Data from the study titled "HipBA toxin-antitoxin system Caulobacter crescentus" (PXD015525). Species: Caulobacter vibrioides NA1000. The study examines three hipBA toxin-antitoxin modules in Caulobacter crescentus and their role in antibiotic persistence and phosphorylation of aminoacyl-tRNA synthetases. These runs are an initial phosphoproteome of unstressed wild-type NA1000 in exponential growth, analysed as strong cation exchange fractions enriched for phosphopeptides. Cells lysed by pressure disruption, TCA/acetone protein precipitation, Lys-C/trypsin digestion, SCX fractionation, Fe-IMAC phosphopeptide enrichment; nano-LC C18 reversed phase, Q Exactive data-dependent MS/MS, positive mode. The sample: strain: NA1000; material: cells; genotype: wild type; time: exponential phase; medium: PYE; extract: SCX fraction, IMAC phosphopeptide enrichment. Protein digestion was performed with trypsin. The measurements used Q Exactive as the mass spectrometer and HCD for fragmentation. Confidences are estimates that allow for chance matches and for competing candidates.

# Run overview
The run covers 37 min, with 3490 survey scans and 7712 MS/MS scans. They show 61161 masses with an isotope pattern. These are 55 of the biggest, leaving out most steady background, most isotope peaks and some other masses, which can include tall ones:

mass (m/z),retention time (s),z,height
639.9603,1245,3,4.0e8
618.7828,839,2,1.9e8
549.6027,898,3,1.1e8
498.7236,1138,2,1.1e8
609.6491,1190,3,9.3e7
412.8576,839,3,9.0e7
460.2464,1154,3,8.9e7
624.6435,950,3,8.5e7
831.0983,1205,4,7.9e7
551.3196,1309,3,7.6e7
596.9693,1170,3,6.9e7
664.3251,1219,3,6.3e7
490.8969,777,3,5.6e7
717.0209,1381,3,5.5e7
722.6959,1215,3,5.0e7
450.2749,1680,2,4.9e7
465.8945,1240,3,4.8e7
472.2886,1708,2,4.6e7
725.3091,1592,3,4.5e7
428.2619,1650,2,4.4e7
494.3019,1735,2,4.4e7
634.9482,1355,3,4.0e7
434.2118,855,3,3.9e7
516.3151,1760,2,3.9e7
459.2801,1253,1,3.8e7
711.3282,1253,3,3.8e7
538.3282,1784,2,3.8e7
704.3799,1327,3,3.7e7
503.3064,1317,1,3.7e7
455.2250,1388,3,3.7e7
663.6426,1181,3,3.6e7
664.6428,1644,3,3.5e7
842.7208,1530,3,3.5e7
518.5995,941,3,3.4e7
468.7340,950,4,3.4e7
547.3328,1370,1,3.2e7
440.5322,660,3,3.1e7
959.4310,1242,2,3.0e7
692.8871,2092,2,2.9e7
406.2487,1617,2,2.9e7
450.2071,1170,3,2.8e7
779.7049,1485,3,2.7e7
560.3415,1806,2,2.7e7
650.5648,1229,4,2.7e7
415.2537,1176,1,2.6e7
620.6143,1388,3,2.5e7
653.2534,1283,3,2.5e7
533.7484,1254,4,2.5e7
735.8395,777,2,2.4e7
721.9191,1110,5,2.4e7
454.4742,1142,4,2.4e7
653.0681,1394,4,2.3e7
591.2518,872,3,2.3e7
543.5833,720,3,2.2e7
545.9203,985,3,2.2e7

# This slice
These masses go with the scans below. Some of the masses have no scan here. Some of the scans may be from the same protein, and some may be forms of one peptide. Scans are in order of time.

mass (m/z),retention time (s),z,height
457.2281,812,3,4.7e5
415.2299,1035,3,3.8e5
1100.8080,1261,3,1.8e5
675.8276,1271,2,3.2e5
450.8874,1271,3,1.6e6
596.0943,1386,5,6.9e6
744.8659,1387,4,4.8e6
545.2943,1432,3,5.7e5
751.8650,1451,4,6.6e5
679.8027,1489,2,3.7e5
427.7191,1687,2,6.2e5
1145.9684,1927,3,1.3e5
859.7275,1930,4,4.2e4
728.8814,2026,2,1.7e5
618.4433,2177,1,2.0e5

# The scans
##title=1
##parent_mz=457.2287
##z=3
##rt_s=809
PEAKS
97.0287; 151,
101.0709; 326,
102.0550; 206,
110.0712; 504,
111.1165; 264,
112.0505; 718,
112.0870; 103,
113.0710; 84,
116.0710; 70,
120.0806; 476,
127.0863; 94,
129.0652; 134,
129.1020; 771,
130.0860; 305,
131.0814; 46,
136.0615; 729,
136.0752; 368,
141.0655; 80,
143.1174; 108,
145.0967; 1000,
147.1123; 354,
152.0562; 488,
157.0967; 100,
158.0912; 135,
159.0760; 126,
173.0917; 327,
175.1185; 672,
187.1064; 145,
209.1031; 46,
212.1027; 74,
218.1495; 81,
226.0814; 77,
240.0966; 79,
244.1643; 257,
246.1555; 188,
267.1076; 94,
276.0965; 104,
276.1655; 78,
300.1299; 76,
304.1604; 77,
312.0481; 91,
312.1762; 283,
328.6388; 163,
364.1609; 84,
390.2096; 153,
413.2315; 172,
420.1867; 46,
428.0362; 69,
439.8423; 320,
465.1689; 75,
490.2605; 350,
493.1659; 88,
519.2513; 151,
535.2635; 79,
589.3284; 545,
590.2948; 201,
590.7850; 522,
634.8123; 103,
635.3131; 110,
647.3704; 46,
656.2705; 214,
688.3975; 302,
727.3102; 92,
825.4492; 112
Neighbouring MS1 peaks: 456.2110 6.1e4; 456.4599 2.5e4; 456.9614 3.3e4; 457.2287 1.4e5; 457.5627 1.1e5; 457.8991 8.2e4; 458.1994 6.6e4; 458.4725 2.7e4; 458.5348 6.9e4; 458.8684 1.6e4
Fragment assignments:
mz,ion
101.0709,Imm-Q
102.0550,Imm-E
110.0712,Imm-H
112.0870,Imm-R-NH3
145.0967,a_2
158.0912,y_1-NH3
173.0917,b_2
175.1185,y_1
304.1604,y_2
413.2315,y_7^2
490.2605,y_4
535.2635,y_9^2
589.3284,y_5
590.2948,y_10-H2O^2
590.7850,y_10-NH3^2
634.8123,y_11^2
635.3131,y_11^2 M+1
688.3975,y_6
825.4492,y_7
Best match: TAQDEHVVSVER - 99%
From: DNA gyrase subunit A (gyrA, A0A0H3C8L4)

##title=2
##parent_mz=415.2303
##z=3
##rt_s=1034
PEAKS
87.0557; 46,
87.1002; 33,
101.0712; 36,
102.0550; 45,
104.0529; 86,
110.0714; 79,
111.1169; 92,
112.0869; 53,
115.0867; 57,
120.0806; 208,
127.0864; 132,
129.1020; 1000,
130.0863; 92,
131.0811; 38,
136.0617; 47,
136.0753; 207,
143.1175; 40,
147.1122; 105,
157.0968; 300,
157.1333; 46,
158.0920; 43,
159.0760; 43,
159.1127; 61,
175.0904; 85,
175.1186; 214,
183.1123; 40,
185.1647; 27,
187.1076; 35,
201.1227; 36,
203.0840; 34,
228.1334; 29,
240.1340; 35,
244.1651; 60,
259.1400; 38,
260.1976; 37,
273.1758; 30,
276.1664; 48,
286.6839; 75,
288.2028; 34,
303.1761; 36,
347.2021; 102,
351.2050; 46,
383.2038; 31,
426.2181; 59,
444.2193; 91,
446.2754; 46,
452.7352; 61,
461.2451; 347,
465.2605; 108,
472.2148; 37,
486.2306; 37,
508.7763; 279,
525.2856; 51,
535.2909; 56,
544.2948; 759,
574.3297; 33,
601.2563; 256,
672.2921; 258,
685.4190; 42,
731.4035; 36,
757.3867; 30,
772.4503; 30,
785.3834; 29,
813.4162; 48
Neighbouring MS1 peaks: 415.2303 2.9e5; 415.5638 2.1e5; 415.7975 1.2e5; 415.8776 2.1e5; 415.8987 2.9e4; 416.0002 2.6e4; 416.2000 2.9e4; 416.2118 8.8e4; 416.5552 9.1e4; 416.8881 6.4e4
Fragment assignments:
mz,ion
102.0550,Imm-E
112.0869,Imm-R-NH3
129.1020,a_2
131.0811,internal-AS-CO
157.0968,b_2
158.0920,y_1-NH3
159.0760,internal-AS
159.1127,internal-SV-CO
175.1186,y_1
187.1076,internal-SV
228.1334,b_3
286.6839,y_5^2
303.1761,y_3
351.2050,y_6^2
465.2605,y_8^2
508.7763,y_9^2
544.2948,y_10^2
813.4162,y_7-NH3
Best match: GVASVEELRAGR - 99%
From: DNA gyrase subunit A (gyrA, A0A0H3C8L4)
Apparently also in the isolation window: DRVDDALNATR, 3+, precursor 415.88. Ions: y_2 276.1664, y_3 347.2021, y_4 461.2451, b_4 486.2306, y_5 574.3297, b_5 601.2563, b_6 672.2921

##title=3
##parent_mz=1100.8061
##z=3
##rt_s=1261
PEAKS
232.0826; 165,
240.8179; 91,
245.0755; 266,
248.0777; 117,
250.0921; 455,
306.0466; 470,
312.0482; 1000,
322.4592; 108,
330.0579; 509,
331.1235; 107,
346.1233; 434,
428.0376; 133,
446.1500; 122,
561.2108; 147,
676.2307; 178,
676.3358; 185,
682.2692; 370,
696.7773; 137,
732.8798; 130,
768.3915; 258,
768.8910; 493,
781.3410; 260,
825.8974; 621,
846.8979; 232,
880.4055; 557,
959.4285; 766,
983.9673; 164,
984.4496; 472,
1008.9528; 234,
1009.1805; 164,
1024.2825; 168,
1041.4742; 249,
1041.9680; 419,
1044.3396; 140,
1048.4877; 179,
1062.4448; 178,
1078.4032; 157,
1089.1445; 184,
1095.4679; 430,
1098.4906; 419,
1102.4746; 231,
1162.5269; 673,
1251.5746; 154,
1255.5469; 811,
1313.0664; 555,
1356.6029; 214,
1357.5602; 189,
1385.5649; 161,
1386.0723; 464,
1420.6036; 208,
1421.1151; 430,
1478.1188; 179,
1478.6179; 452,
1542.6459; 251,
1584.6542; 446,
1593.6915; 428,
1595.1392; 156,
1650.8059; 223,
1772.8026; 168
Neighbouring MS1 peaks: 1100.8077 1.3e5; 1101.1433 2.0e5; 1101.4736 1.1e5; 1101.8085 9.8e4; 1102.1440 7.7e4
Fragment assignments:
mz,ion
331.1235,internal-ADSG
346.1233,internal-DET
676.3358,b_12^2
682.2692,b_6
732.8798,b_13^2
768.3915,b_14^2
781.3410,b_7
825.8974,b_15^2
880.4055,b_8
983.9673,b_19^2
1041.4742,b_20^2
1041.9680,b_20^2 M+1
1048.4877,b_10-H2O
1098.4906,b_21^2
1162.5269,b_22^2
1255.5469,b_24^2
1313.0664,b_25^2
1356.6029,b_26^2
1420.6036,b_28^2
1421.1151,b_28^2 M+1
1478.1188,b_29^2
1478.6179,b_29^2 M+1
1542.6459,b_30^2
1584.6542,b_31-NH3^2
1650.8059,b_15
Best match: TAQDEHVVSVERLADSGGDDNQGEDSGADETP - 99%
From: DNA gyrase subunit A (gyrA, A0A0H3C8L4)

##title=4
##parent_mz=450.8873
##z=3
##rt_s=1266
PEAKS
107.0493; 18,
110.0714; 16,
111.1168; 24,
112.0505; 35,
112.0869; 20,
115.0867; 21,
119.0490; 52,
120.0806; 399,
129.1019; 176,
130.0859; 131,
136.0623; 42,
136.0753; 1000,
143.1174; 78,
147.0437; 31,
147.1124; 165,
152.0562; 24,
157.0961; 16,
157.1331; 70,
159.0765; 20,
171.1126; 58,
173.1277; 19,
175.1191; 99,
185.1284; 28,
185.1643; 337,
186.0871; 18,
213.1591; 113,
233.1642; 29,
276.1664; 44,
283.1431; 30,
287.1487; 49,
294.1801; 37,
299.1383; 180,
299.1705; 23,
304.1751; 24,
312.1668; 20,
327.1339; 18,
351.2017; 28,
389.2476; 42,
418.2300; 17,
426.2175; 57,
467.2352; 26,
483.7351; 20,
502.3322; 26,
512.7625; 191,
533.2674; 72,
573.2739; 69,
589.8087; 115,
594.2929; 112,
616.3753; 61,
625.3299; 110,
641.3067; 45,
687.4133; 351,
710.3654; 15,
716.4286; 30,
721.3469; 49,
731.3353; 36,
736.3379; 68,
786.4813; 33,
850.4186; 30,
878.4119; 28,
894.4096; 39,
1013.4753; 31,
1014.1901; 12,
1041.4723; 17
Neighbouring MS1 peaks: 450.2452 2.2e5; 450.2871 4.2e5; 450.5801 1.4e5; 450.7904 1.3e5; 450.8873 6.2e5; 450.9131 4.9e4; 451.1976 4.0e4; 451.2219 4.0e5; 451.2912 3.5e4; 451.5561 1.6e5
Fragment assignments:
mz,ion
112.0869,Imm-R-NH3
120.0806,Imm-F
129.1019,y_1-H2O
130.0859,y_1-NH3
136.0753,Imm-Y
147.1124,y_1
159.0765,internal-TG
294.1801,y_2
299.1383,a_2
304.1751,internal-FR
327.1339,b_2
351.2017,y_3
467.2352,internal-YFR
512.7625,y_9^2
594.2929,y_10^2
721.3469,y_7
Best match: YYFRPGDTGFK - 99%
From: N-carbamoylputrescine amidase (CCNA_00212, A0A0H3C689)

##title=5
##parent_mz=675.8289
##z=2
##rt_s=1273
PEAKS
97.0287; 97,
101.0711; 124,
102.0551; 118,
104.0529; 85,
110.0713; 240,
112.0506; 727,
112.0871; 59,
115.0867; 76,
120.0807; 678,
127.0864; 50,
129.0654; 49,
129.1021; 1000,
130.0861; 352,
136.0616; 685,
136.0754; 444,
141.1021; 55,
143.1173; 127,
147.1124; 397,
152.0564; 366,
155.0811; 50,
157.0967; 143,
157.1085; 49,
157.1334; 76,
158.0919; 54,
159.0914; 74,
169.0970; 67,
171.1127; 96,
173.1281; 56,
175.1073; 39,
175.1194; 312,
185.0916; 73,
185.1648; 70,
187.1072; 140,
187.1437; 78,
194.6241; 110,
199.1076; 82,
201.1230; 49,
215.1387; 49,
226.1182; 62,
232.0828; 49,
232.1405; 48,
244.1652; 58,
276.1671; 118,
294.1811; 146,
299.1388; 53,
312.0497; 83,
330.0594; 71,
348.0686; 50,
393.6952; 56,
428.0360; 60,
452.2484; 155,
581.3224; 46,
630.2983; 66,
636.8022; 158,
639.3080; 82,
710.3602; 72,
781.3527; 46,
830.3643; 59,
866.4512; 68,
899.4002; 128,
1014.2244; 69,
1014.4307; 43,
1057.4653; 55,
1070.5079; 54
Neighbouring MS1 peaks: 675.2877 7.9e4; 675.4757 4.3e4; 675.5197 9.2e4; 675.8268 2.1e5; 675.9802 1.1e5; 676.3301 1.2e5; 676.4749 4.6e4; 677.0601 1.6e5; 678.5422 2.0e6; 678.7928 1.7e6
Fragment assignments:
mz,ion
112.0871,Imm-R-NH3
120.0807,Imm-F
129.1021,y_1-H2O
130.0861,y_1-NH3
136.0754,Imm-Y
147.1124,y_1
276.1671,y_2-H2O
294.1811,y_2
299.1388,a_2
452.2484,y_4
630.2983,b_4
899.4002,b_7
1057.4653,b_9
Best match: YYFRPGDTGFK - 90%
From: N-carbamoylputrescine amidase (CCNA_00212, A0A0H3C689)

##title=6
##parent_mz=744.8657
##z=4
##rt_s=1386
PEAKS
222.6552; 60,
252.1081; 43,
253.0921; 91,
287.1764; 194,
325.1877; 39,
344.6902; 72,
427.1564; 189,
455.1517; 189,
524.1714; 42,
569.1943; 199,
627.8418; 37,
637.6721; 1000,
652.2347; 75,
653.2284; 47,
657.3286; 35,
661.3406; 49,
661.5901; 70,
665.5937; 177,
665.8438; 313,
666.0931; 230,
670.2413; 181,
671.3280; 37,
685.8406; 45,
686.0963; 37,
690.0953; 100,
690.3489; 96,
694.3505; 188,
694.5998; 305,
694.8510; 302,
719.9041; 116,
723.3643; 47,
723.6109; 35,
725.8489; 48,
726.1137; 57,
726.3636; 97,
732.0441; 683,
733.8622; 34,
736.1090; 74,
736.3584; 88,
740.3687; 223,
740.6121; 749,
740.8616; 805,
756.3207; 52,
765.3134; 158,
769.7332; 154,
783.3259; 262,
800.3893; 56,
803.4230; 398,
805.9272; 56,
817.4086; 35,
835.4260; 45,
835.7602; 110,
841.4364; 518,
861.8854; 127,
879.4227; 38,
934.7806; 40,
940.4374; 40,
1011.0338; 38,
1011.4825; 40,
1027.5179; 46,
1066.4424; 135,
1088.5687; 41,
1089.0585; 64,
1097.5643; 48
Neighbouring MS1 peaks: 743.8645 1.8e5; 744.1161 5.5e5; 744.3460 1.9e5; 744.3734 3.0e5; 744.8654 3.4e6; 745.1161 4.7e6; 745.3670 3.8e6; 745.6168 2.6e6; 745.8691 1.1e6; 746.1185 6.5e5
Fragment assignments:
mz,ion
222.6552,y_3^2
252.1081,internal-HN
253.0921,internal-DH
287.1764,y_4^2
325.1877,internal-PIN
344.6902,y_5^2
427.1564,a_4
455.1517,b_4
569.1943,b_5
627.8418,y_10^2
637.6721,y_17^3
652.2347,b_6-H2O
665.5937,y_24^4
665.8438,y_24^4 M+1
666.0931,y_24^4 M+2
670.2413,b_6
694.3505,y_25^4
694.5998,y_25^4 M+1
694.8510,y_25^4 M+2
719.9041,y_12^2
732.0441,y_20^3
740.3687,prec-H2O^4
740.6121,prec-NH3^4
740.8616,prec-NH3^4 M+1
765.3134,b_7-H2O
769.7332,y_21^3
783.3259,b_7
800.3893,y_6-NH3
803.4230,y_22^3
805.9272,y_14^2
817.4086,y_6
841.4364,y_23^3
861.8854,b_17^2
934.7806,b_26^3
1027.5179,y_8-NH3
1066.4424,b_10
1089.0585,y_20-NH3^2
1097.5643,y_20^2
Best match: SDDHNTIPADGSRGDIAPINIEDELRR - 99%
From: DNA gyrase subunit A (gyrA, A0A0H3C8L4)

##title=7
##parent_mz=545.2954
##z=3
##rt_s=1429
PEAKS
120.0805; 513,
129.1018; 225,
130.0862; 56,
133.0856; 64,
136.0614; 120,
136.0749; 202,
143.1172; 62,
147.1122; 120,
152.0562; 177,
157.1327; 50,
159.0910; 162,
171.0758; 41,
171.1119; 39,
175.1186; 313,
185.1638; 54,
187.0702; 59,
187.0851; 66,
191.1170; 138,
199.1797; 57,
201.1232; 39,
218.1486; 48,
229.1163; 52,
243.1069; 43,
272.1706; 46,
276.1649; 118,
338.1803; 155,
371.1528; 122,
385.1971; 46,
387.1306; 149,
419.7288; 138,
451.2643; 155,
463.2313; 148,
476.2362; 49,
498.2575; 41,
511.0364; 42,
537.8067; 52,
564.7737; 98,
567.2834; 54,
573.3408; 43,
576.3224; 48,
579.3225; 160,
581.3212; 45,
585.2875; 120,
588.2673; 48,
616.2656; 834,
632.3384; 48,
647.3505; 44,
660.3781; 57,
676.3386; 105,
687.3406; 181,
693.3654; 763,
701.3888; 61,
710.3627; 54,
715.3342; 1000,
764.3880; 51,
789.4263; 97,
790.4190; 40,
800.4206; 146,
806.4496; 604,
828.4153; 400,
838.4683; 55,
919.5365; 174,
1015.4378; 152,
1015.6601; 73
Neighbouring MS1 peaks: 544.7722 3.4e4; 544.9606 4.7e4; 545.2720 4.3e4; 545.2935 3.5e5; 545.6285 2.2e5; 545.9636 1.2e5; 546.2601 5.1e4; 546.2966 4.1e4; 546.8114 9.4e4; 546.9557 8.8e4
Fragment assignments:
mz,ion
136.0749,Imm-Y
175.1186,y_1
187.0702,internal-DA
201.1232,internal-EV-CO
229.1163,internal-EV
243.1069,internal-NQ
338.1803,y_2
451.2643,y_3
579.3225,y_4
588.2673,a_6
616.2656,b_6
676.3386,y_5-NH3
687.3406,a_7
693.3654,y_5
715.3342,b_7
789.4263,y_6-NH3
800.4206,a_8
806.4496,y_6
828.4153,b_8
919.5365,y_7
Best match: RDASGEVILNQLYR - 99%
From: DNA gyrase subunit A (gyrA, A0A0H3C8L4)

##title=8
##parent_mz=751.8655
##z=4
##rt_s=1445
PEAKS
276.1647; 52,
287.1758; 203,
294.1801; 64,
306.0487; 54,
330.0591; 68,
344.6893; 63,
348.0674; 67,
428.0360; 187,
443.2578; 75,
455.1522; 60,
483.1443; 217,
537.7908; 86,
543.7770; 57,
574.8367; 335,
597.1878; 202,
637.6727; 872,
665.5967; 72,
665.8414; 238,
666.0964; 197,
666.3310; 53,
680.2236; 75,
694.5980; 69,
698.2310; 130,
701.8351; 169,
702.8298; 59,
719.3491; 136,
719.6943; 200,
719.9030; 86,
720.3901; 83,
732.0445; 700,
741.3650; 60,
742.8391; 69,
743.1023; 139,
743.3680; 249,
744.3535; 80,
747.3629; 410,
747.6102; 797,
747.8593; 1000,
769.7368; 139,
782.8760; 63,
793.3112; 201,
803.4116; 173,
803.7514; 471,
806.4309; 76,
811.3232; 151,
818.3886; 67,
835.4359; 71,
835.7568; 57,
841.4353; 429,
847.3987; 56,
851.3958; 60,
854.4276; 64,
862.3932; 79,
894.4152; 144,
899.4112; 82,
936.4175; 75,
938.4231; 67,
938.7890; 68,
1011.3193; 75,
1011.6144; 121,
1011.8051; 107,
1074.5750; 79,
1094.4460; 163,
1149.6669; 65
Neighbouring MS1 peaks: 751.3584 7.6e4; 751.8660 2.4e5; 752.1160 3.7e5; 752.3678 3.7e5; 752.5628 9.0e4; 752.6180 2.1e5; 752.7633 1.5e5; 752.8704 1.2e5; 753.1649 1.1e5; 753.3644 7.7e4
Fragment assignments:
mz,ion
287.1758,y_4^2
344.6893,y_5^2
455.1522,a_4
483.1443,b_4
597.1878,b_5
637.6727,y_17^3
665.5967,y_24^4
680.2236,b_6-H2O
698.2310,b_6
719.9030,y_12^2
732.0445,y_20^3
747.3629,prec-H2O^4
747.6102,prec-NH3^4
747.8593,prec-NH3^4 M+1
769.7368,y_21^3
793.3112,b_7-H2O
803.4116,y_22^3
803.7514,y_22^3 M+1
811.3232,b_7
841.4353,y_23^3
1094.4460,b_10
Best match: [Formyl]-SDDHNTIPADGSRGDIAPINIEDELRR - 30%
From: DNA gyrase subunit A (gyrA, A0A0H3C8L4), if the peptide is right

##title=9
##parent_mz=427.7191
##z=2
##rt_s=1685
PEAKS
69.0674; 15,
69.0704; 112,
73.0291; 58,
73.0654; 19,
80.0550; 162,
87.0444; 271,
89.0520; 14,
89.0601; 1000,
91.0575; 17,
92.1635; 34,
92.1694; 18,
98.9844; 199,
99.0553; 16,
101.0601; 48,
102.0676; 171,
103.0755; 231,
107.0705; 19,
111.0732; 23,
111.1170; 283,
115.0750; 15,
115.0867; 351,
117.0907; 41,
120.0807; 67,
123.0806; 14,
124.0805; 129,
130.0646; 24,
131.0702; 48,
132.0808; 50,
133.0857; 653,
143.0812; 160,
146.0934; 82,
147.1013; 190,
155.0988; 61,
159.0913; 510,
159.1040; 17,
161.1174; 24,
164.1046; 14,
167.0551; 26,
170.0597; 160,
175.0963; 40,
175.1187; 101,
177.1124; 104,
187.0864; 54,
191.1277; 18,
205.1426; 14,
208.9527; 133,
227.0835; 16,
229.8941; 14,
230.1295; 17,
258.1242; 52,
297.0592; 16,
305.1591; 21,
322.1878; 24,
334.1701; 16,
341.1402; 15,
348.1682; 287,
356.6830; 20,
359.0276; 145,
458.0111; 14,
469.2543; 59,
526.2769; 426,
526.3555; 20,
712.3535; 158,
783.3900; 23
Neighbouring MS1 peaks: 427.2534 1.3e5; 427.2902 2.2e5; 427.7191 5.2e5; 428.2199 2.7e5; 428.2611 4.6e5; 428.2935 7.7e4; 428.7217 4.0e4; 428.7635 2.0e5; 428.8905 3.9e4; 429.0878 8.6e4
Fragment assignments:
mz,ion
115.0867,a_2
120.0807,Imm-F
143.0812,b_2
159.0913,Imm-W
175.1187,y_1
305.1591,y_2-NH3
322.1878,y_2
348.1682,y_5-NH3^2
356.6830,y_5^2
469.2543,y_3
526.2769,y_4
712.3535,y_5
783.3900,y_6
Best match: AAWGFFR - 99%
From: N-carbamoylputrescine amidase (CCNA_00212, A0A0H3C689)

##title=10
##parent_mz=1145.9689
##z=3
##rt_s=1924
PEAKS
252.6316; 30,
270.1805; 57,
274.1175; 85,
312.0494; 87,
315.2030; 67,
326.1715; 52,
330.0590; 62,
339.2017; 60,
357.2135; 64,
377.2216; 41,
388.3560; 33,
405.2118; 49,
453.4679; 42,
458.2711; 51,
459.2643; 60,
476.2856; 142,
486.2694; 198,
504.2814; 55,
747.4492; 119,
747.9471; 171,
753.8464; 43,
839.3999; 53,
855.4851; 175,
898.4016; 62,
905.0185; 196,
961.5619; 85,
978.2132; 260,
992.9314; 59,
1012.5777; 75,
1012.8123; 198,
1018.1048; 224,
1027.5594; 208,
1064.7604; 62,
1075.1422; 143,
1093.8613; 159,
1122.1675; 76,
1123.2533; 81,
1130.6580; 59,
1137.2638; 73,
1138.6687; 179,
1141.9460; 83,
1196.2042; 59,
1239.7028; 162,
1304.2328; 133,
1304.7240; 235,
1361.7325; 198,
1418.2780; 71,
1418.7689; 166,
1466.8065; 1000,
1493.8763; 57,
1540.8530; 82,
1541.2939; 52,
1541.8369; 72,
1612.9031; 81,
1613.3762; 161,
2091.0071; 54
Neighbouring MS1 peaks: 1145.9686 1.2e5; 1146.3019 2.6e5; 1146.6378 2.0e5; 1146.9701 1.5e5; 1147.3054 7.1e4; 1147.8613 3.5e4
Fragment assignments:
mz,ion
270.1805,b_3
326.1715,internal-PID
339.2017,b_4-H2O
357.2135,b_4
476.2856,a_5
486.2694,b_5-H2O
504.2814,b_5
747.4492,y_13^2
747.9471,y_13^2 M+1
855.4851,y_15^2
905.0185,y_16^2
961.5619,y_17^2
1018.1048,y_18^2
1138.6687,y_20^2
1239.7028,y_22^2
1304.2328,y_23^2
1304.7240,y_23^2 M+1
1361.7325,y_24^2
1418.2780,y_25^2
1418.7689,y_25^2 M+1
1466.8065,y_26^2
1493.8763,y_13
Best match: LVGSFPIDESDQILLVTDQGQLIRVPVSQIR - 90%
From: DNA gyrase subunit A (gyrA, A0A0H3C8L4)

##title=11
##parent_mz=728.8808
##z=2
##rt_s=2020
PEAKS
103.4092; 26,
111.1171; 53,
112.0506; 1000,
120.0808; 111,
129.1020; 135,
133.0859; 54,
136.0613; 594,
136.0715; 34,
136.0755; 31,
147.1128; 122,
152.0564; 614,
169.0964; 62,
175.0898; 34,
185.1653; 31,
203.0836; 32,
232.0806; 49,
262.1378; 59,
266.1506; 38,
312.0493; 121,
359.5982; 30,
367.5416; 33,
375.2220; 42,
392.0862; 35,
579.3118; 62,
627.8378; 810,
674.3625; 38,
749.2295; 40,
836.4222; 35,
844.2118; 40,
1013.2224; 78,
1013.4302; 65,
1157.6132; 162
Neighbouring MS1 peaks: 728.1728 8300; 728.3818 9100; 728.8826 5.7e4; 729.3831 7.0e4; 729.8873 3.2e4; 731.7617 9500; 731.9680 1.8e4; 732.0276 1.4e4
Fragment assignments:
mz,ion
129.1020,y_1-H2O
147.1128,y_1
175.0898,a_2
203.0836,b_2
262.1378,y_2
266.1506,internal-APP
375.2220,y_3
579.3118,y_11^2
627.8378,y_12^2
674.3625,y_6
1157.6132,y_11
Best match: MAPPAMALLADLDK - 90%
From: DNA gyrase subunit A (gyrA, A0A0H3C8L4)

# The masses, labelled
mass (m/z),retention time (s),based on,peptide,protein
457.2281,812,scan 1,TAQDEHVVSVER,gyrA
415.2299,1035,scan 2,GVASVEELRAGR,gyrA
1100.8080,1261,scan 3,TAQDEHVVSVERLADSGGDDNQGEDSGADETP,gyrA
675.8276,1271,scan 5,YYFRPGDTGFK,N-carbamoylputrescine amidase (A0A0H3C689)
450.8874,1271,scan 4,YYFRPGDTGFK,N-carbamoylputrescine amidase (A0A0H3C689)
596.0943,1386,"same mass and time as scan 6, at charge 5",SDDHNTIPADGSRGDIAPINIEDELRR,gyrA
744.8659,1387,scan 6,SDDHNTIPADGSRGDIAPINIEDELRR,gyrA
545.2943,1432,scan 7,RDASGEVILNQLYR,gyrA
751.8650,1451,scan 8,[Formyl]-SDDHNTIPADGSRGDIAPINIEDELRR (only a guess),"gyrA, if the peptide is right"
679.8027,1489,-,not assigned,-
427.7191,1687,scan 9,AAWGFFR,N-carbamoylputrescine amidase (A0A0H3C689)
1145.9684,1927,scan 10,LVGSFPIDESDQILLVTDQGQLIRVPVSQIR,gyrA
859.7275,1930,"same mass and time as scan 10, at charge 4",LVGSFPIDESDQILLVTDQGQLIRVPVSQIR,gyrA
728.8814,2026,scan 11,MAPPAMALLADLDK,gyrA
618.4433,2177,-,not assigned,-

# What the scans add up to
- Scans 1, 2, 3, 6, 7, 10 and 11: 7 peptides of DNA gyrase subunit A (gyrA, A0A0H3C8L4). These scans cover residues 2-28, 136-149, 253-264, 317-330, 844-874 and 888-919 of its 919 residues. Scan 8 may belong here too.
- Scans 4, 5 and 9: 2 peptides of N-carbamoylputrescine amidase (CCNA_00212, A0A0H3C689). These scans cover residues 130-140 and 270-276 of its 292 residues.